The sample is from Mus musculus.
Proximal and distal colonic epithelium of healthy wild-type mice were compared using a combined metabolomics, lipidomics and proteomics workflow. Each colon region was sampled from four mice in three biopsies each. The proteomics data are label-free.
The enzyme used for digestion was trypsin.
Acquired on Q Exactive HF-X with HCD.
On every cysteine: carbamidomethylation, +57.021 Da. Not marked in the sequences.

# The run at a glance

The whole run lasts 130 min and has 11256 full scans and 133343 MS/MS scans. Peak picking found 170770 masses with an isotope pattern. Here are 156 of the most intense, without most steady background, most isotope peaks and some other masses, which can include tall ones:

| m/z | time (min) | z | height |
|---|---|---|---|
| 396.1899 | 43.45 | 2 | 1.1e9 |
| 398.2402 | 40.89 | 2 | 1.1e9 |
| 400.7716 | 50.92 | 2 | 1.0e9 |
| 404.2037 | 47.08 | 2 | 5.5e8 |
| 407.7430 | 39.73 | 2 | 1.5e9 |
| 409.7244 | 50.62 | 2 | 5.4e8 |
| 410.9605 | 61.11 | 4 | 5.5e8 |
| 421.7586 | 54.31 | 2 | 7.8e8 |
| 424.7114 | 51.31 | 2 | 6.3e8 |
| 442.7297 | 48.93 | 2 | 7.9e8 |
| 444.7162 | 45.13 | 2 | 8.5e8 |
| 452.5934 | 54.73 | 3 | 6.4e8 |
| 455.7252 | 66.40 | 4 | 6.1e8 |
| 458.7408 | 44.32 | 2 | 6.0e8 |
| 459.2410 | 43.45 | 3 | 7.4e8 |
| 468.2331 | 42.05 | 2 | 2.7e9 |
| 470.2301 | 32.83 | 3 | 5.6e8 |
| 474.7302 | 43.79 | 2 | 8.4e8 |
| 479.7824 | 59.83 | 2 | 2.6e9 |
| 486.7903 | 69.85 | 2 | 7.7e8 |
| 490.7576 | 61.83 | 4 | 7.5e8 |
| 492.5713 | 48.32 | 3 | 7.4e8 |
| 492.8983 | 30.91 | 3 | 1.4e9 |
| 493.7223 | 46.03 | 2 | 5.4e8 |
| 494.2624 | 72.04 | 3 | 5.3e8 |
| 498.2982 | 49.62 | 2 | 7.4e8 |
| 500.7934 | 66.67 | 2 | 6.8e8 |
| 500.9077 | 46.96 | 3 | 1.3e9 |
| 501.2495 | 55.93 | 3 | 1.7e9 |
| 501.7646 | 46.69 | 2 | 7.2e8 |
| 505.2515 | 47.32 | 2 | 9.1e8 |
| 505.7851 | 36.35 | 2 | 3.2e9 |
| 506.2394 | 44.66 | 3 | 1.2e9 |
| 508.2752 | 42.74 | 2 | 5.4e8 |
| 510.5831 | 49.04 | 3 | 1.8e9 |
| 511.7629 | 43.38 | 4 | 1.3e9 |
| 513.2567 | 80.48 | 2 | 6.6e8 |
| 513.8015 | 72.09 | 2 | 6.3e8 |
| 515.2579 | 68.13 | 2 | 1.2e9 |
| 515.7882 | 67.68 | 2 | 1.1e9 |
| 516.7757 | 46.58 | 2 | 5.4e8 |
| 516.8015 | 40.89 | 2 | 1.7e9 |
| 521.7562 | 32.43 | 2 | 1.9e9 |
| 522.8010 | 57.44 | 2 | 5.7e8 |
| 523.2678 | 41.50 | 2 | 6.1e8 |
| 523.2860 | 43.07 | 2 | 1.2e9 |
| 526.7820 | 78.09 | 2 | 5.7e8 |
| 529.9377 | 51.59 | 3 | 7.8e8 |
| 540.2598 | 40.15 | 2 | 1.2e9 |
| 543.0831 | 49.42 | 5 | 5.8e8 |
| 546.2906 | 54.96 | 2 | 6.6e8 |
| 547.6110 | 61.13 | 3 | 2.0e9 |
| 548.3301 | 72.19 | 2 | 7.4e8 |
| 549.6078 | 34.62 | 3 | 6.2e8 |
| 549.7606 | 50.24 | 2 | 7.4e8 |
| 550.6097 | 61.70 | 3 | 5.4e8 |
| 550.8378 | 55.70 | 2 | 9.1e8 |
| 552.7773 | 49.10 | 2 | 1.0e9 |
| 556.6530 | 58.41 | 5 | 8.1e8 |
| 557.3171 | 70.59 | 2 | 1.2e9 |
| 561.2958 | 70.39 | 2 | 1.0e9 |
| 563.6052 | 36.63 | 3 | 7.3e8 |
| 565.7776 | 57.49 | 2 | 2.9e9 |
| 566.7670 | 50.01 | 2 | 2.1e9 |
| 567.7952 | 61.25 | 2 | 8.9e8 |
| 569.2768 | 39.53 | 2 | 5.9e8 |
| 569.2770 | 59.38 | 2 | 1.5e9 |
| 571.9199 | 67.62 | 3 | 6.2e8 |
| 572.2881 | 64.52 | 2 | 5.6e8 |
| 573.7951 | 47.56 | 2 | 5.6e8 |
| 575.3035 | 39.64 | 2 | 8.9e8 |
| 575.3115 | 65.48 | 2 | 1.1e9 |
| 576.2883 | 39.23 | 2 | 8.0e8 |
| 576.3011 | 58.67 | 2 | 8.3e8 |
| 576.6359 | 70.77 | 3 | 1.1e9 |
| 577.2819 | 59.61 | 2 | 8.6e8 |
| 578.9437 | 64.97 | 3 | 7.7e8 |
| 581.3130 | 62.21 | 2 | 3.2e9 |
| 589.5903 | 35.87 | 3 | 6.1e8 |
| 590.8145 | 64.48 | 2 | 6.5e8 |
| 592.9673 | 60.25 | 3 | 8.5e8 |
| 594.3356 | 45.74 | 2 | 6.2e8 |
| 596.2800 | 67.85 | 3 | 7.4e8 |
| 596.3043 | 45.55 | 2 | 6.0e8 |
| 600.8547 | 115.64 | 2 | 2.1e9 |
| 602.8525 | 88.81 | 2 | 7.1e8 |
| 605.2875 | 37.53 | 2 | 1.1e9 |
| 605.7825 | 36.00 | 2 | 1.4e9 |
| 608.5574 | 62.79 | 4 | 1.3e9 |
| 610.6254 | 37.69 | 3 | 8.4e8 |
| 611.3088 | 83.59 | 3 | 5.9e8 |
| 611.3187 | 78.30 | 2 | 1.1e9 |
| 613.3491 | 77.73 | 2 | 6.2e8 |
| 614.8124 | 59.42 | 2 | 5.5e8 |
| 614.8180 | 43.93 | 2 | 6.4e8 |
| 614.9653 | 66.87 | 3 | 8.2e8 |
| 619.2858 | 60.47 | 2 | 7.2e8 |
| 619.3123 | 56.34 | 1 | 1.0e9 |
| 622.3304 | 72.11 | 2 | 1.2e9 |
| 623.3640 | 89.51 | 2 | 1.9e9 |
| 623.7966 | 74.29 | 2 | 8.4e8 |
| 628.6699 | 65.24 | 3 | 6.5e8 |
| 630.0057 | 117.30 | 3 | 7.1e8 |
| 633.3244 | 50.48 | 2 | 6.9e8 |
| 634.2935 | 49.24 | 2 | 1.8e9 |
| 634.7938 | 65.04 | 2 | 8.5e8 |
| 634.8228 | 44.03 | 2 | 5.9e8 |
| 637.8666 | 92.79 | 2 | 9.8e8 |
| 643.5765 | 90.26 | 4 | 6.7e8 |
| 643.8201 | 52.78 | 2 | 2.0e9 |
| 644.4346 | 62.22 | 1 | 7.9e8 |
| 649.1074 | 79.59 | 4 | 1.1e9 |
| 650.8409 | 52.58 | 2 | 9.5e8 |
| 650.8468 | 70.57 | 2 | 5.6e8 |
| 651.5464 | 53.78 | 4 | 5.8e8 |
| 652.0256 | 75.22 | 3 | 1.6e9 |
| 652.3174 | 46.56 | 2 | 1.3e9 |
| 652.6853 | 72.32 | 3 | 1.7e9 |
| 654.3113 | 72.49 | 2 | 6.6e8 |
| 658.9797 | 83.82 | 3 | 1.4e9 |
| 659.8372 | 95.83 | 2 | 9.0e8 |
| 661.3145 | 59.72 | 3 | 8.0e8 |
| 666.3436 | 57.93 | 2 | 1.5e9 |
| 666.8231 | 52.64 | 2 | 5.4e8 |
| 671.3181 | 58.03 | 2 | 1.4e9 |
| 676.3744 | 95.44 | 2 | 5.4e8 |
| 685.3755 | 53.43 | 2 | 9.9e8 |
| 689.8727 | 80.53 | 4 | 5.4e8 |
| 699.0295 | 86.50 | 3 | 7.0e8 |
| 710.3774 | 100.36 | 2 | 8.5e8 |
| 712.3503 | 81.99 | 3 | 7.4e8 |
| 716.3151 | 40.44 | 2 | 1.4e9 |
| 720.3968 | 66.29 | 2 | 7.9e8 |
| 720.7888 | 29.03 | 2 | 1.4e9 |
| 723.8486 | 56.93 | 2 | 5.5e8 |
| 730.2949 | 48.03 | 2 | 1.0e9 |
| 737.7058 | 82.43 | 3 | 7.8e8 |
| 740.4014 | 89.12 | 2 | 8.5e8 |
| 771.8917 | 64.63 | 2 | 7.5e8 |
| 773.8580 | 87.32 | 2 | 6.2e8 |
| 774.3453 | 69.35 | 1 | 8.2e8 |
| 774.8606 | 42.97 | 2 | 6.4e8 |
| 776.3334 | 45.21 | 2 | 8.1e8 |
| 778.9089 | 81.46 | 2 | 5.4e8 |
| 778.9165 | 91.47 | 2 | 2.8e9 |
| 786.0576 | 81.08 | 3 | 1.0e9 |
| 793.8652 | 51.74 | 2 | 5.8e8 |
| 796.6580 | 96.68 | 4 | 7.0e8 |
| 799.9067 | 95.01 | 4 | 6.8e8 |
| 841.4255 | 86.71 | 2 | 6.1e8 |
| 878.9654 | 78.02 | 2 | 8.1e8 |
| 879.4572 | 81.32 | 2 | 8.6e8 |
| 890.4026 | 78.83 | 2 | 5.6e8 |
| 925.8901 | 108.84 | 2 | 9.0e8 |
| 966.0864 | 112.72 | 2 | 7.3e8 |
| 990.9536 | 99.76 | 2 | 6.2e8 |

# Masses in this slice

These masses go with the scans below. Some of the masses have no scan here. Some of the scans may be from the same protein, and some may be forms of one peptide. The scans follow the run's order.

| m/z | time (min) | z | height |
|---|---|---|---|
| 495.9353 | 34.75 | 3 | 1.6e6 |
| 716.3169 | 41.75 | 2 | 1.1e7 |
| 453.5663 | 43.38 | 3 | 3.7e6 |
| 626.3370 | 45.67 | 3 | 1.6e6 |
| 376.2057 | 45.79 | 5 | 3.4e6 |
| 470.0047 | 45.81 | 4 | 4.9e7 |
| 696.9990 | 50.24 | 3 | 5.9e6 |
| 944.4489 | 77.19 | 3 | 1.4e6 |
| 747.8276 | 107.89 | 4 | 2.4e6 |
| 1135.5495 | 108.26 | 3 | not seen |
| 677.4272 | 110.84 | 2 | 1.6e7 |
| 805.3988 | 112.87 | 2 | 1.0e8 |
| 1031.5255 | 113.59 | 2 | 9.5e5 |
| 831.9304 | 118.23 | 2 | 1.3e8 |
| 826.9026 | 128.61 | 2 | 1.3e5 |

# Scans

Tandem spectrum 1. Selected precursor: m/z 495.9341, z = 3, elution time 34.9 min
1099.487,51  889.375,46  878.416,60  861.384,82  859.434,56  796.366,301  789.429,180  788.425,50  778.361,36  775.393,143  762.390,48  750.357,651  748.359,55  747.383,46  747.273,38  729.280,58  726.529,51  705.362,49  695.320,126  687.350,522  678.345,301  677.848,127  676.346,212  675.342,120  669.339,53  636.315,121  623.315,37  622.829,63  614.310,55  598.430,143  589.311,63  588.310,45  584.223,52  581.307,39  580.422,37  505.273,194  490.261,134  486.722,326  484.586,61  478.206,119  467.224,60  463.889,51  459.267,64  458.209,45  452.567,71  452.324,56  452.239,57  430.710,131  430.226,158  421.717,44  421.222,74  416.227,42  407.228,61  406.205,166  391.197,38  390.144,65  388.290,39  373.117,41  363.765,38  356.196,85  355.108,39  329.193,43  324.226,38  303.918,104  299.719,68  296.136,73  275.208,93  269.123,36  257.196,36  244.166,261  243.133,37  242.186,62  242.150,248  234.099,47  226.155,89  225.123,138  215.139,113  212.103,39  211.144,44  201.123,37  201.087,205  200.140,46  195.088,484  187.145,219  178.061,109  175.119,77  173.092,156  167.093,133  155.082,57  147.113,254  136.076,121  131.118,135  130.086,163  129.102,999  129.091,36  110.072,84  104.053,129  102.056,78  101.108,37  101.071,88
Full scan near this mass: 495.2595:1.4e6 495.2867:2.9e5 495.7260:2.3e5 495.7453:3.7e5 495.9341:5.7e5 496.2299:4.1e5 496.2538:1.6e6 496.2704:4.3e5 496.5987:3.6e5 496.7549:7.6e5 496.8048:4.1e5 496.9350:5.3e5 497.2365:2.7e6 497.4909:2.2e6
Assigned peaks: y1 147.113; y2 275.208; y3 388.290; y5 598.430; y5 2+ 299.719; y6 726.529; y6 2+ 363.765; y9 2+ 581.307; y10 2+ 622.829; b2 242.150; y1-H2O 129.102; y1-NH3 130.086; y2-H2O 257.196; y10-NH3 2+ 614.310; y11-H2O 2+ 677.848; y11-NH3 2+ 678.345; b2-NH3 225.123; precursor-NH3 3+ 490.261; Imm-Q 101.071; Imm-K 101.108
Suggested sequence: LQT(-h2o)CCDKPLLKK
Assignment confidence: likely, 80%
Runners-up: LQTCCD(-h2o)KPLLKK, unlikely, 10%
Source protein: Albumin (Alb, P07724)

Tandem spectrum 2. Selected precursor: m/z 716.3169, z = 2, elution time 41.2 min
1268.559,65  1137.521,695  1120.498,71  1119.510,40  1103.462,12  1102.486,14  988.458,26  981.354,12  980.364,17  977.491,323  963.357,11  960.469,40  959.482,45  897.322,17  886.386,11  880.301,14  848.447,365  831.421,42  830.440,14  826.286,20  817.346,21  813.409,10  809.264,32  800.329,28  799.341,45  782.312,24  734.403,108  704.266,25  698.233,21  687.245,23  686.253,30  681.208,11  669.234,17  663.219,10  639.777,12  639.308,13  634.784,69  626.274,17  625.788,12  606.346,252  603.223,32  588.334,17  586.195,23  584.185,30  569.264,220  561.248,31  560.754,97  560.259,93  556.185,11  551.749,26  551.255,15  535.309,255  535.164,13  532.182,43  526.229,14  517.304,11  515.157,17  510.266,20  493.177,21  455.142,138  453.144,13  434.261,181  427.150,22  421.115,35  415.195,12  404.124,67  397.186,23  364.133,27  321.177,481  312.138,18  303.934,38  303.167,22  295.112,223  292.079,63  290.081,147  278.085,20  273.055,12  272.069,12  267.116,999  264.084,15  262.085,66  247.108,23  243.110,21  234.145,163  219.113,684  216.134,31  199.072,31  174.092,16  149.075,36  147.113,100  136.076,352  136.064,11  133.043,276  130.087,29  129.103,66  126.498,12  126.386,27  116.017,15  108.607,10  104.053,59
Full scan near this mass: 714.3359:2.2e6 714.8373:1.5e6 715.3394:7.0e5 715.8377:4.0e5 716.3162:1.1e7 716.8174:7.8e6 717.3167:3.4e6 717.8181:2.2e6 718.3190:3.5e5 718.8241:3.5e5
Assigned peaks: y1 147.113; y2 234.145; y3 321.177; y4 434.261; y5 535.309; y6 606.346; y7 734.403; y8 848.447; y9 977.491; y10 1137.521; y10 2+ 569.264; y11 1268.559; y11 2+ 634.784; b2 295.112; b3 455.142; b4 584.185; b5 698.233; b6 826.286; b7 897.322; y1-H2O 129.103; y1-NH3 130.087; y2-H2O 216.134; y3-H2O 303.167; y6-H2O 588.334; y8-H2O 830.440; y8-NH3 831.421; y9-H2O 959.482; y9-NH3 960.469; y10-H2O 1119.510; y10-NH3 1120.498; y10-H2O 2+ 560.259; y10-NH3 2+ 560.754; y11-NH3 2+ 626.274; b5-NH3 681.208; b6-NH3 809.264; b7-NH3 880.301; b8-H2O 980.364; b8-NH3 981.354; a2 267.116; a3 427.150; internal NQ 243.110; internal CE-CO 262.085; internal MC-CO 264.084; internal CE-H2O 272.069; internal CE 290.081; internal MC 292.079; internal CEN 404.124; internal NQAT 415.195; internal CENQ 532.182; internal MCEN 535.164; Imm-M 104.053; Imm-C(cam) 133.043; Imm-Y 136.076
Suggested sequence: YMCENQATISSK
Assignment confidence: confident, 99%
Source protein: Albumin (Alb, P07724)

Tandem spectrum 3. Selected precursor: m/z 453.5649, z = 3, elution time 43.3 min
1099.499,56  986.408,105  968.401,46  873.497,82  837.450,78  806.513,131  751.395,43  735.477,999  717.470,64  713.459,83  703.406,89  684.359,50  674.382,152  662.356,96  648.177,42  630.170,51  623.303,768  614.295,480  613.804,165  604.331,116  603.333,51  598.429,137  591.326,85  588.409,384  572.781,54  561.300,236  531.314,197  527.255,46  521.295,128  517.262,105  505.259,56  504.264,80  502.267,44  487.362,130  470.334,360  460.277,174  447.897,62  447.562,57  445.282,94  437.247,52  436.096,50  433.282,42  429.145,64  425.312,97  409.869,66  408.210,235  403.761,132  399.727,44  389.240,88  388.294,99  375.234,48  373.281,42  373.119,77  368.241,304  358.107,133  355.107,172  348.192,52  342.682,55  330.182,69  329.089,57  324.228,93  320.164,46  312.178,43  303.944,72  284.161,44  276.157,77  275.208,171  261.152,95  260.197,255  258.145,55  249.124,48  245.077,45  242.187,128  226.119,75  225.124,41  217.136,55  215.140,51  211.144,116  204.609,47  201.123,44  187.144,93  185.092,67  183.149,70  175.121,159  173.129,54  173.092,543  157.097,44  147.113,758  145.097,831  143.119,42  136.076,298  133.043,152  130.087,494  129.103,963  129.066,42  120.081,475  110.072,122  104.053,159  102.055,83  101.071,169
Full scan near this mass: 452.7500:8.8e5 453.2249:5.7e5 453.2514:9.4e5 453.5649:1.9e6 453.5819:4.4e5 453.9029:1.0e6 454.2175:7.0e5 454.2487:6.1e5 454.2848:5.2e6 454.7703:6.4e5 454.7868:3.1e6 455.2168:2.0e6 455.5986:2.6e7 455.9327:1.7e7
Assigned peaks: y1 147.113; y2 260.197; y3 373.281; y3 2+ 187.144; y4 470.334; y5 598.429; y6 713.459; y7 2+ 437.247; y8 2+ 517.262; y10 2+ 623.303; b2 225.124; b8 986.408; b9 1099.499; y1-H2O 129.103; y1-NH3 130.087; y2-H2O 242.187; y10-H2O 2+ 614.295; b8-H2O 968.401; precursor-H2O 3+ 447.562; internal PLL 324.228; internal Q(-nh3)TC-H2O 355.107; internal Q(-nh3)TC 373.119; internal CCD 436.096; Imm-C(cam) 133.043; precursor-H2O 3+ isotope 447.897
Suggested sequence: LQ(-nh3)TCCDKPLLK
Assignment confidence: likely, 75%
Source protein: Albumin (Alb, P07724), if the peptide is right

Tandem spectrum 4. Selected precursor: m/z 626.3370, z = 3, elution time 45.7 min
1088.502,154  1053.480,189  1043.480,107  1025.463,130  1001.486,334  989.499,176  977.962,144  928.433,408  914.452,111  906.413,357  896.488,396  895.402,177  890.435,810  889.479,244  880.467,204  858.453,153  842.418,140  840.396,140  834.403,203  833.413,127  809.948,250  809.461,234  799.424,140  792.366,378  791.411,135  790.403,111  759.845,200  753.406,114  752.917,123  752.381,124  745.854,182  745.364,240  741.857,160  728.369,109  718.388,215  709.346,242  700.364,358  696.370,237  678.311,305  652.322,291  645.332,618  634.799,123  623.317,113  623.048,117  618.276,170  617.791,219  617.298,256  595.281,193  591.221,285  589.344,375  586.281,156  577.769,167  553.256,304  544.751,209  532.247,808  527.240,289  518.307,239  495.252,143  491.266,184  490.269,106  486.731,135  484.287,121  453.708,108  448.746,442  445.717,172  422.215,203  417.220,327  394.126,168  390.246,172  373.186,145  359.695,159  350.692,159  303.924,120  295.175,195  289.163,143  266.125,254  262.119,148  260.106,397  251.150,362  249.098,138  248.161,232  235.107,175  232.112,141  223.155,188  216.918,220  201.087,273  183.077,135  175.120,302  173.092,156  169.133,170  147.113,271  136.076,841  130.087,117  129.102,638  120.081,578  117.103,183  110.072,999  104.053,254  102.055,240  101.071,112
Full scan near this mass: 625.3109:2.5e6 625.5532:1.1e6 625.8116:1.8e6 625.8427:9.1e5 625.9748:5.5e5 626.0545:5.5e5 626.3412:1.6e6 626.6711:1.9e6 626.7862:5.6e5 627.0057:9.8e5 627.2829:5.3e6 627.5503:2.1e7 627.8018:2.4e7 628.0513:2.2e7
Assigned peaks: y1 147.113; y2 248.161; y4 484.287; y6 700.364; y7 799.424; y8 896.488; y8 2+ 448.746; y12 2+ 696.370; y13 2+ 752.917; y14 2+ 809.461; y15 2+ 889.479; b2 260.106; b3 373.186; b6 752.381; b7 880.467; b8 2+ 491.266; y1-H2O 129.102; y1-NH3 130.087; y9-H2O 2+ 490.269; a2 232.112; Imm-E 102.055; Imm-H 110.072
Suggested sequence: VCLLHEKTPVSEHVTK
Assignment confidence: confident, 99%
Source protein: Albumin (Alb, P07724)
Further peaks fit a co-eluting peptide: EAFNM(ox)IDQNR (2+), giving y1 175.120; b2 201.087; y2 289.163; y3 417.220; y4 532.247; y5 645.332; y6 792.366; y7 906.413; y8 1053.480

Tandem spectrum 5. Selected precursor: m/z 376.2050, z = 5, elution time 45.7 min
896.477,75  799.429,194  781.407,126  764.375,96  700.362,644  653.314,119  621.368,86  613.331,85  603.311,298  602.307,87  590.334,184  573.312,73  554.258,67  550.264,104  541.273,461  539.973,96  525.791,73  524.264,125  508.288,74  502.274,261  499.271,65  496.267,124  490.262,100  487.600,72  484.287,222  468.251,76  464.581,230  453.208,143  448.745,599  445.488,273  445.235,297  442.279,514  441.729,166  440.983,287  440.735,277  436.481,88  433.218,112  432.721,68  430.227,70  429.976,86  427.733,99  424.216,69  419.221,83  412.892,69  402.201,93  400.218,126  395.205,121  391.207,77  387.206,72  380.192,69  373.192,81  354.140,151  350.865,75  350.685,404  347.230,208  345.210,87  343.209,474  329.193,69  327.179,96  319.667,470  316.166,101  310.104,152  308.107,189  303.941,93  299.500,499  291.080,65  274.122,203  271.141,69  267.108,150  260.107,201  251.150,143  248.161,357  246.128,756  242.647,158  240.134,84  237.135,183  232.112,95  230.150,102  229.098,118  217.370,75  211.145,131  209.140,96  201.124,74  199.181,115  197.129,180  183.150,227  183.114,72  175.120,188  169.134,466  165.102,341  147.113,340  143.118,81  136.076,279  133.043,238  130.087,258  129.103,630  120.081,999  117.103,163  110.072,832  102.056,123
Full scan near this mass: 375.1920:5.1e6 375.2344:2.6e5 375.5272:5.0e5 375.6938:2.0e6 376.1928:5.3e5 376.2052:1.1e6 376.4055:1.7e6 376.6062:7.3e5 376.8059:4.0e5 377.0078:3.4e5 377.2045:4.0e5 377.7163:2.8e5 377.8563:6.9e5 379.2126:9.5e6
The same neutral mass as scan 4, in a different charge state and at about the same time. Shared peaks include that scan's b3, y1, y2, y4, y6, y7, y8 and y8 2+.
Assigned peaks: y1 147.113; y2 248.161; y3 347.230; y4 484.287; y4 2+ 242.647; y5 613.331; y6 700.362; y6 2+ 350.685; y7 799.429; y7 2+ 400.218; y8 896.477; y8 2+ 448.745; y8 3+ 299.500; y9 2+ 499.271; y12 3+ 464.581; y13 3+ 502.274; y14 3+ 539.973; b2 260.107; b3 373.192; b7 2+ 440.735; y1-H2O 129.103; y1-NH3 130.087; y2-H2O 230.150; y9-H2O 2+ 490.262; a2 232.112; internal SEH 354.140; internal LHE 380.192; internal CLL 387.206; internal HEK 395.205; internal VSEH 453.208; internal LHEK 508.288; internal CLLH 524.264; internal PVSEH 550.264; Imm-E 102.056; Imm-H 110.072; Imm-C(cam) 133.043
Suggested sequence: VCLLHEKTPVSEHVTK
Assignment confidence: confident, 99%
Source protein: Albumin (Alb, P07724)

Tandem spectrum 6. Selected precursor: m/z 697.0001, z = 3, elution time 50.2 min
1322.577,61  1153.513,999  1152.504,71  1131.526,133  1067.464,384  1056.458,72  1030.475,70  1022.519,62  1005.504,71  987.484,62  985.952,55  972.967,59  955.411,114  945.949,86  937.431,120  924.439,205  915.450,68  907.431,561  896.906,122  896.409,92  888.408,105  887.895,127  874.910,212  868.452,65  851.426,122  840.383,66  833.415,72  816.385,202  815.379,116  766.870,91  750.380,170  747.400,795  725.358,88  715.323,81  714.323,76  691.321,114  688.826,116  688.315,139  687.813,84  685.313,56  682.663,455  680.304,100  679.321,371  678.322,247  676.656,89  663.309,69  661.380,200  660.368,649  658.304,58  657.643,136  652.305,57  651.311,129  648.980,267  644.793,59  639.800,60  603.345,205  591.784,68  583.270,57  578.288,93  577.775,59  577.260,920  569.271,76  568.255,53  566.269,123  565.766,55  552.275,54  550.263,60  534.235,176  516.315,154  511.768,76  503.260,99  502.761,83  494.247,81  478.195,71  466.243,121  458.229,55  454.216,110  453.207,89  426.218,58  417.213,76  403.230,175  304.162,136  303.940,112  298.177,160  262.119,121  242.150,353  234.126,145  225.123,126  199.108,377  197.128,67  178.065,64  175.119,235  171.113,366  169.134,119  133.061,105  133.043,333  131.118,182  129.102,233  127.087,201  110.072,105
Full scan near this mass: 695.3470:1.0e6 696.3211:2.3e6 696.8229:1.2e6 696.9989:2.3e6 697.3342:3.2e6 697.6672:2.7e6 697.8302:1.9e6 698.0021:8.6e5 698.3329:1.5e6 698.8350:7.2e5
Assigned peaks: y1 175.119; y2 304.162; y3 403.230; y4 516.315; y5 603.345; y6 660.368; y7 747.400; y8 907.431; y8 2+ 454.216; y9 1067.464; y9 2+ 534.235; y15 2+ 896.409; y16 2+ 945.949; b2 199.108; b3 298.177; b6 651.311; b7 750.380; b8 851.426; b8 2+ 426.218; b9 1022.519; b9 2+ 511.768; b10 2+ 591.784; y11-NH3 1322.577; y15-NH3 2+ 887.895; y16-NH3 2+ 937.431; y17-NH3 2+ 985.952; b8-H2O 833.415; b8-H2O 2+ 417.213; b9-NH3 1005.504; b9-H2O 2+ 502.761; b9-NH3 2+ 503.260; b10-NH3 2+ 583.270; a2 171.113; precursor-NH3 3+ 691.321; internal PV-CO 169.134; internal PV 197.128; internal VSEH 453.207; internal PVSEH 550.263; Imm-H 110.072; Imm-C(cam) 133.043; y15 2+ isotope 896.906
Suggested sequence: TPVSEHVTK(carb)CCSGSLVER
Assignment confidence: probable, 90%
Source protein: Albumin (Alb, P07724)

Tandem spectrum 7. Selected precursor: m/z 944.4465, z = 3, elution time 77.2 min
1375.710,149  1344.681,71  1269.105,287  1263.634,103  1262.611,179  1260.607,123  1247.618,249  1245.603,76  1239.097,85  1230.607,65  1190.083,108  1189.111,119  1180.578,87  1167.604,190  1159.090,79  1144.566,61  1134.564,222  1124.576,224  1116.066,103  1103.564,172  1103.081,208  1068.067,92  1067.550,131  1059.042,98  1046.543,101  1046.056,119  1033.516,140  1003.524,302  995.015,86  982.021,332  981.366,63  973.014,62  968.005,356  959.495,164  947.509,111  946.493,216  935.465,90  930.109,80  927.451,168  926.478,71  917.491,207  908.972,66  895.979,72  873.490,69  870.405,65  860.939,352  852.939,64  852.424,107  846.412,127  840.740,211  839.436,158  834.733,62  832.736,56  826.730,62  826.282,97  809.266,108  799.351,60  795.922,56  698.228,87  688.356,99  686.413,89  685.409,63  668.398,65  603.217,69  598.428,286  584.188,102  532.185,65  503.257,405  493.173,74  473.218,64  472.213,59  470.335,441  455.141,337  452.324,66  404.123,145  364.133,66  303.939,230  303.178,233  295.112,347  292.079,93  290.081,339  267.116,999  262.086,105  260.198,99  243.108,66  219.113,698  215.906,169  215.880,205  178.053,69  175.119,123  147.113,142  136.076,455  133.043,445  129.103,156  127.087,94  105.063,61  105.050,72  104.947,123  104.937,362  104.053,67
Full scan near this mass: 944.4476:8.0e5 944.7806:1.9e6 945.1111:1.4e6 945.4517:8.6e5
Assigned peaks: y1 147.113; y2 260.198; y4 470.335; y5 598.428; y7 873.490; y8 1033.516; y9 1134.564; y10 1262.611; y11 1375.710; y11 2+ 688.356; y14 2+ 860.939; y15 2+ 917.491; y16 2+ 968.005; y17 2+ 1003.524; y18 2+ 1067.550; y19 2+ 1124.576; y20 2+ 1189.111; y21 2+ 1269.105; y21 3+ 846.412; b2 295.112; b3 455.141; b4 584.188; b5 698.228; b6 826.282; y1-H2O 129.103; y4-H2O 452.324; y10-NH3 1245.603; y14-NH3 2+ 852.424; y15-NH3 2+ 908.972; y16-NH3 2+ 959.495; y17-NH3 2+ 995.015; y18-NH3 2+ 1059.042; y19-NH3 2+ 1116.066; y20-NH3 2+ 1180.578; y21-NH3 2+ 1260.607; b6-NH3 809.266; a2 267.116; internal NQ 243.108; internal TC 262.086; internal CE 290.081; internal MC 292.079; internal CEN 404.123; internal CENQ 532.185; Imm-M 104.053; Imm-C(cam) 133.043; Imm-Y 136.076
Suggested sequence: YMCENQATISSK(carb)LQTCCDKPLLK
Assignment confidence: unlikely, 35%
Source protein: Albumin (Alb, P07724), if the peptide is right

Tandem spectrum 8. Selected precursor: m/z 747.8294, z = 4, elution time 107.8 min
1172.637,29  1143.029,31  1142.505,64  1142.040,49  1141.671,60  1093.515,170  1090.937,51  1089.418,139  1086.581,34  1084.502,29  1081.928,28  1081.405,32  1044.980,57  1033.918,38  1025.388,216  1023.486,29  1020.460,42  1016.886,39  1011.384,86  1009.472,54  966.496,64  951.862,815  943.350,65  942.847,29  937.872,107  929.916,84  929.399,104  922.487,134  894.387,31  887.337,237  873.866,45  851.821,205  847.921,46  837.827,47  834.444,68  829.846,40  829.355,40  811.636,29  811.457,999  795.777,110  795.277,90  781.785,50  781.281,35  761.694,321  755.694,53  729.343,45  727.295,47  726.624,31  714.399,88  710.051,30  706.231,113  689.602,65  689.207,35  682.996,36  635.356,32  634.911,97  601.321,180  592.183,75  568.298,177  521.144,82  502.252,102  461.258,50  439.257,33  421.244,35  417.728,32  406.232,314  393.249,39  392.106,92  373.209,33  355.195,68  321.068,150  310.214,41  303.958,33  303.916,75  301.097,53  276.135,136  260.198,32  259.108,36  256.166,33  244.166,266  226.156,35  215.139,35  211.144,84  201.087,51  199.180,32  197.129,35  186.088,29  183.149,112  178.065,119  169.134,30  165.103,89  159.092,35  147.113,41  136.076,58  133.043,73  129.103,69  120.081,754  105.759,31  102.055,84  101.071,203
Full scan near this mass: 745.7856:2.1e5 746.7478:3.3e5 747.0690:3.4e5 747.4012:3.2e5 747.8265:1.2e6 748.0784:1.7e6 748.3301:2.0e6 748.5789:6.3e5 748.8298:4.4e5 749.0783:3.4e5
Assigned peaks: y1 147.113; y2 244.166; y3 373.209; y4 502.252; y5 601.321; y6 714.399; y7 811.457; y7 2+ 406.232; y9 1086.581; y15 2+ 847.921; y17 2+ 1009.472; y18 2+ 1044.980; y19 2+ 1093.515; y20 2+ 1142.040; b2 321.068; b3 392.106; b4 521.144; b5 592.183; b6 706.231; y1-H2O 129.103; y2-H2O 226.156; y3-H2O 355.195; y8-NH3 922.487; y8-H2O 2+ 461.258; y19-H2O 2+ 1084.502; b6-NH3 689.207; a1 133.043; internal PL-CO 183.149; internal AN 186.088; internal AE 201.087; internal PL 211.144; internal FQ 276.135; internal PLV 310.214; internal PLVE 439.257; internal PLVEE 568.298; Imm-Q 101.071; Imm-E 102.055; Imm-F 120.081; Imm-Y 136.076
Suggested sequence: CCAEANPPACYGTVLAEFQPLVEEPK and a calcium ion in place of two protons (+37.947 Da), position not fixed by the fragments
Assignment confidence: probable, 90%
Source protein: Albumin (Alb, P07724)

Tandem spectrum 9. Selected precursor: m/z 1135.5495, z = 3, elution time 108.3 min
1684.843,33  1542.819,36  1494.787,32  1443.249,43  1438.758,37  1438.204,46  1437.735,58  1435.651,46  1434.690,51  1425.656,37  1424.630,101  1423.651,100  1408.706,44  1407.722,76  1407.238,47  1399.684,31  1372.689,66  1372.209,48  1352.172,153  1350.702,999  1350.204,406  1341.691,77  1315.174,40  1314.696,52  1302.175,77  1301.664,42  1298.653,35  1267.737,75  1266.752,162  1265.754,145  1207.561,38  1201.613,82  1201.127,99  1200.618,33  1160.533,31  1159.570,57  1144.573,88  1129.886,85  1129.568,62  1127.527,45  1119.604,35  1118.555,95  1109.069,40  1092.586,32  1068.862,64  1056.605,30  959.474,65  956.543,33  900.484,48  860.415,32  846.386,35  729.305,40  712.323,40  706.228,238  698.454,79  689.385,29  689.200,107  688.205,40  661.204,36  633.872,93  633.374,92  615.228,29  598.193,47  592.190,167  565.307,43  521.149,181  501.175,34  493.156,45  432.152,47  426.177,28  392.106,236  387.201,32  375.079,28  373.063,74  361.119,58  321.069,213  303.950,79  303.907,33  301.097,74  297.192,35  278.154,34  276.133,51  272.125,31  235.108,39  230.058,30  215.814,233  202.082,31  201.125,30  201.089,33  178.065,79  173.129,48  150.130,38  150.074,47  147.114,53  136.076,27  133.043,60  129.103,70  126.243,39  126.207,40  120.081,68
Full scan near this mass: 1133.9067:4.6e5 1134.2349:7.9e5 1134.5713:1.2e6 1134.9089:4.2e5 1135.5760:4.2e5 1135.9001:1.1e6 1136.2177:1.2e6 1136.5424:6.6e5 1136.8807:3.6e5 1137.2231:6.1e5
Relative to scan 8, the neutral mass is about 416.34 Da heavier. Recurring here: that scan's b2, b3, b4, b5, b6 and y1. Shifted by that mass, divided by the ion's charge: scan 8's y19 2+ to 1301.664 (y23 2+ here), y20 2+ to 1350.204 (y24 2+ here).
Assigned peaks: y1 147.114; y6 698.454; y8 956.543; y11 1265.754; y11 2+ 633.374; y23 2+ 1301.664; y24 2+ 1350.204; y25 2+ 1407.238; y28 2+ 1542.819; b2 321.069; b3 392.106; b4 521.149; b5 592.190; b6 706.228; y1-H2O 129.103; y24-NH3 2+ 1341.691; b6-H2O 688.205; b6-NH3 689.200; a1 133.043; a4 493.156; precursor-H2O 3+ 1129.568; precursor-NH3 3+ 1129.886; internal AEA 272.125; internal CAE 361.119; internal CAEA 432.152; Imm-F 120.081; Imm-Y 136.076; y11 2+ isotope 633.872; y11 isotope 1266.752; y23 2+ isotope 1302.175; y24 2+ isotope 1350.702
Suggested sequence: CCAEANPPACYGTVLAEFQPLVEEPKNLVK
Assignment confidence: probable, 90%
Source protein: Albumin (Alb, P07724)

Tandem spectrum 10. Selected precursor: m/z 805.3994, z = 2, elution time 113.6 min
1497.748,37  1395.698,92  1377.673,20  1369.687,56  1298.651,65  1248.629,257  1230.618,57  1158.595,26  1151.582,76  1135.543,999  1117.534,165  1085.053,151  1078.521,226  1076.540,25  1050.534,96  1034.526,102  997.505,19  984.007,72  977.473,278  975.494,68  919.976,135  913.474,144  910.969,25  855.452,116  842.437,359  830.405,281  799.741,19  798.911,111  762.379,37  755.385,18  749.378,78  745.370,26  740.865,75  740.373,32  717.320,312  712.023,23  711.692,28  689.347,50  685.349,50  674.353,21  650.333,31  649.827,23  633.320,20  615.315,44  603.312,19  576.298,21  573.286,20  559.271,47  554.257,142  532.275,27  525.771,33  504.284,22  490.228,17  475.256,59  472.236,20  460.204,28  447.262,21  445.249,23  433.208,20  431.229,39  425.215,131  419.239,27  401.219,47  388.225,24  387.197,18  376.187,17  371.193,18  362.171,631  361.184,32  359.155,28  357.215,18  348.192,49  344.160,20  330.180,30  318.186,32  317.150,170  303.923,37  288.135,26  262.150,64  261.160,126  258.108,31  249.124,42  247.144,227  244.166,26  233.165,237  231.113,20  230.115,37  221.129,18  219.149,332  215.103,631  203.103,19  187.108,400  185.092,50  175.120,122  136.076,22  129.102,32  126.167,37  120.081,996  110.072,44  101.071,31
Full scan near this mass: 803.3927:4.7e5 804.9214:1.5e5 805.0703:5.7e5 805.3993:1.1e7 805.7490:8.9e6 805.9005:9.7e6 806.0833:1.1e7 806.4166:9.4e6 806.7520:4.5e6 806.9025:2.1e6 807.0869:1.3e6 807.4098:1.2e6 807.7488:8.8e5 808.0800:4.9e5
Assigned peaks: y1 175.120; y2 262.150; y3 425.215; y4 554.257; y5 717.320; y6 830.405; y7 977.473; y8 1078.521; y9 1135.543; y10 1248.629; y11 1395.698; b2 215.103; b3 362.171; b4 475.256; b5 532.275; b6 633.320; y9-H2O 1117.534; y9-H2O 2+ 559.271; y10-H2O 1230.618; y11-H2O 1377.673; y11-H2O 2+ 689.347; b3-H2O 344.160; b6-H2O 615.315; b7-H2O 762.379; a2 187.108; a4 447.262; a5 504.284; internal TF-CO 221.129; internal TF-H2O 231.113; internal FL-CO 233.165; internal TF 249.124; internal FL 261.160; Imm-F 120.081; Imm-Y 136.076
Suggested sequence: DVFLGTFLYEYSR
Assignment confidence: confident, 99%
Source protein: Albumin (Alb, P07724)
Further peaks fit a co-eluting peptide: VFTTQELVQAFTHAPAALEADR (3+), giving b2 247.144; b3 348.192; y3 361.184; y4 490.228; y5 603.312; y8 842.437; y9 913.474; y10 1050.534; y11 1151.582; y12 1298.651; y13 1369.687; y14 1497.748

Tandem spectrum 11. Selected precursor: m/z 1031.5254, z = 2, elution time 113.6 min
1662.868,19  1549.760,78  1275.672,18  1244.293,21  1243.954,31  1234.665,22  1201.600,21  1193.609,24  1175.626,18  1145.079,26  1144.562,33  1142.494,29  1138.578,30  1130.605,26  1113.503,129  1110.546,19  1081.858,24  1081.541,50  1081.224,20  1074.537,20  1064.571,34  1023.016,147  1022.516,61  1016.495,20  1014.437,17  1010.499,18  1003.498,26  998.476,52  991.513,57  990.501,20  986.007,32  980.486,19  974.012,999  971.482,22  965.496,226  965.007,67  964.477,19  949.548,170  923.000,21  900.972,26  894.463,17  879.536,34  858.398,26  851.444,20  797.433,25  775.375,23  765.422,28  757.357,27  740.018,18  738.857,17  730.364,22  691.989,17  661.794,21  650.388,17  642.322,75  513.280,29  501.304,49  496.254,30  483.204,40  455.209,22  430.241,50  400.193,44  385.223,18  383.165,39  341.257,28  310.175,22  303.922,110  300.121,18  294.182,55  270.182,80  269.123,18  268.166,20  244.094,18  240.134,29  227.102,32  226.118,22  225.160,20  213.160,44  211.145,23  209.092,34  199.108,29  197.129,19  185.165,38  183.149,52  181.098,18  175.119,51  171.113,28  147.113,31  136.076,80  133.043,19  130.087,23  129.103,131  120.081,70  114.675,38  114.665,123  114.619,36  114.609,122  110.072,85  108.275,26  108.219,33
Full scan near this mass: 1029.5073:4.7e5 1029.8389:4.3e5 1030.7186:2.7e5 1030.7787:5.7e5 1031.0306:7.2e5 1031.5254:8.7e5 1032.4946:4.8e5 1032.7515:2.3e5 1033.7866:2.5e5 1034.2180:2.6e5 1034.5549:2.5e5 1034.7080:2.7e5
Assigned peaks: y1 175.119; y8 949.548; y9 1064.571; y10 1193.609; y13 1549.760; y13 2+ 775.375; y14 1662.868; y16 2+ 974.012; b2 244.094; b3 400.193; b4 513.280; b8 998.476; b9 1113.503; b12 2+ 738.857; y3-NH3 385.223; y10-H2O 1175.626; y11-NH3 1275.672; y15-H2O 2+ 900.972; y16-H2O 2+ 965.007; y16-NH3 2+ 965.496; b3-NH3 383.165; b4-NH3 496.254; precursor-H2O 2+ 1022.516; precursor-NH3 2+ 1023.016; internal LP-CO 183.149; internal LP 211.145; Imm-C(cam) 133.043; Imm-Y 136.076
Suggested sequence: DQRLPCVEDYLSAILNR
Assignment confidence: confident, 99%
Source protein: Albumin (Alb, P07724)

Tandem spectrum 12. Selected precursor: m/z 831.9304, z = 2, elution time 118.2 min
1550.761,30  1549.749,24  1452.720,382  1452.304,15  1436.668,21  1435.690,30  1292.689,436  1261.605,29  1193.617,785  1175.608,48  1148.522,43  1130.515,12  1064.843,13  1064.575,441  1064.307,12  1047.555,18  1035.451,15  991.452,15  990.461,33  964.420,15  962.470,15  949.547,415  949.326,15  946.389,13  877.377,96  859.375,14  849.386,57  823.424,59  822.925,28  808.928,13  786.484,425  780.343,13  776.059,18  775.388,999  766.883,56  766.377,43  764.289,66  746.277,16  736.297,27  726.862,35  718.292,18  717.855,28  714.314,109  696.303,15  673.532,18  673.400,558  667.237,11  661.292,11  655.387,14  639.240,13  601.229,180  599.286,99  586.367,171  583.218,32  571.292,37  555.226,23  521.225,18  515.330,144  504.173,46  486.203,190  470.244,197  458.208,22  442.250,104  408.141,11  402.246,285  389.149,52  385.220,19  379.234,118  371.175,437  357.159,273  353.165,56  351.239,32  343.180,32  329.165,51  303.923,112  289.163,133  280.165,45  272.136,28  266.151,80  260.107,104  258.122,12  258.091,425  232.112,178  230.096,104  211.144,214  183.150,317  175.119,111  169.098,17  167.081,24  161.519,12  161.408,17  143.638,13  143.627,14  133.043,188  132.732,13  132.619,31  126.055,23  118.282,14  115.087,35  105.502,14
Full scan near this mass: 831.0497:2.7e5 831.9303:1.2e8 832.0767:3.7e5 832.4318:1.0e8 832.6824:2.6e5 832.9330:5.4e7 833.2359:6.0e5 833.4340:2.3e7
Compared with scan 11, this peptide measures about 399.19 Da lighter. The peaks in common include that scan's y1, y8, y9, y10 and y13 2+. Moved by the same mass: that scan's b8 to 599.286 (b5 here), b9 to 714.314 (b6 here).
Assigned peaks: y1 175.119; y2 289.163; y3 402.246; y4 515.330; y5 586.367; y6 673.400; y7 786.484; y8 949.547; y9 1064.575; y10 1193.617; y11 1292.689; y12 1452.720; y12 2+ 726.862; y13 2+ 775.388; b2 211.144; b3 371.175; b4 470.244; b5 599.286; b6 714.314; b7 877.377; b8 990.461; b10 1148.522; b11 1261.605; y2-NH3 272.136; y3-NH3 385.220; y6-H2O 655.387; y9-NH3 1047.555; y10-H2O 1175.608; y12-NH3 1435.690; y12-H2O 2+ 717.855; y13-H2O 2+ 766.377; y13-NH3 2+ 766.883; b3-H2O 353.165; b6-H2O 696.303; b7-H2O 859.375; b10-H2O 1130.515; a2 183.150; a3 343.180; a4 442.250; a5 571.292; a7 849.386; a8 962.470; precursor-H2O 2+ 822.925; precursor-NH3 2+ 823.424; internal PC-CO 230.096; internal CV-CO 232.112; internal PC 258.091; internal CV 260.107; internal PCV 357.159; internal CVE 389.149; internal EDY 408.141; internal PCVE 486.203; internal CVED 504.173; internal EDYL 521.225; internal PCVED 601.229; internal PCVEDY 764.289; Imm-C(cam) 133.043
Suggested sequence: LPCVEDYLSAILNR
Assignment confidence: confident, 99%
Source protein: Albumin (Alb, P07724)

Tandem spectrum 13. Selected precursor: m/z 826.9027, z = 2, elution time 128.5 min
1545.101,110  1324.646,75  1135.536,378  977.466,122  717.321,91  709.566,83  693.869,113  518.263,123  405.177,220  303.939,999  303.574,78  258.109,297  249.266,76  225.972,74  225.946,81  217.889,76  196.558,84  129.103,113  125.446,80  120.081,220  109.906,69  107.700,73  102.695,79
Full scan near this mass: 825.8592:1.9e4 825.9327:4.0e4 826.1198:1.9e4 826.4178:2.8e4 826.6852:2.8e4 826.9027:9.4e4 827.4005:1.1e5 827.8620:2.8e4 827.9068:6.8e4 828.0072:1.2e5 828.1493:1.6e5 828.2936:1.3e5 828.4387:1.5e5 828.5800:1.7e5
Assigned peaks: y5 717.321; y7 977.466; y9 1135.536; b2 258.109; b3 405.177; b4 518.263; Imm-F 120.081
Suggested sequence: (carb)-DVFLGTFLYEYSR
Assignment confidence: possible, 40%
Source protein: Albumin (Alb, P07724), if the peptide is right

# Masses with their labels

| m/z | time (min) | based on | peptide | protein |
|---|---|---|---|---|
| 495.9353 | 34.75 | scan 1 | LQT(-h2o)CCDKPLLKK (site uncertain) | Alb |
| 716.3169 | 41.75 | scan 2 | YMCENQATISSK | Alb |
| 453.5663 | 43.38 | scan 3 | LQ(-nh3)TCCDKPLLK (uncertain) | Alb, if the peptide is right |
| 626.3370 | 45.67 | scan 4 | VCLLHEKTPVSEHVTK | Alb |
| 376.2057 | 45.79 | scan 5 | VCLLHEKTPVSEHVTK | Alb |
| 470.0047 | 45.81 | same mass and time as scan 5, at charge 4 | VCLLHEKTPVSEHVTK | Alb |
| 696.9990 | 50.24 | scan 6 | TPVSEHVTK(carb)CCSGSLVER | Alb |
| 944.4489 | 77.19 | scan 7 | YMCENQATISSK(carb)LQTCCDKPLLK (only a guess) | Alb, if the peptide is right |
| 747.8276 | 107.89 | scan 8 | CCAEANPPACYGTVLAEFQPLVEEPK, carrying a calcium ion in place of two protons (+37.947 Da) at an undetermined site | Alb |
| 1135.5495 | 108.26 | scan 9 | CCAEANPPACYGTVLAEFQPLVEEPKNLVK | Alb |
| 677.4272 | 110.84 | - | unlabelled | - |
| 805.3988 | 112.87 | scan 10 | DVFLGTFLYEYSR | Alb |
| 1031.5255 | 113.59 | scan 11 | DQRLPCVEDYLSAILNR | Alb |
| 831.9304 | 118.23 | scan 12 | LPCVEDYLSAILNR | Alb |
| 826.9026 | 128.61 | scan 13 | (carb)-DVFLGTFLYEYSR (only a guess) | Alb, if the peptide is right |

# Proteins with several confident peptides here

- Scans 1, 2, 4, 5, 6, 8, 9, 10, 11 and 12: 9 peptides of Albumin (Alb, P07724). These scans cover residues 287-310, 348-360, 384-413 and 467-508 of its 608 residues. Scans 3, 7 and 13 may belong here too.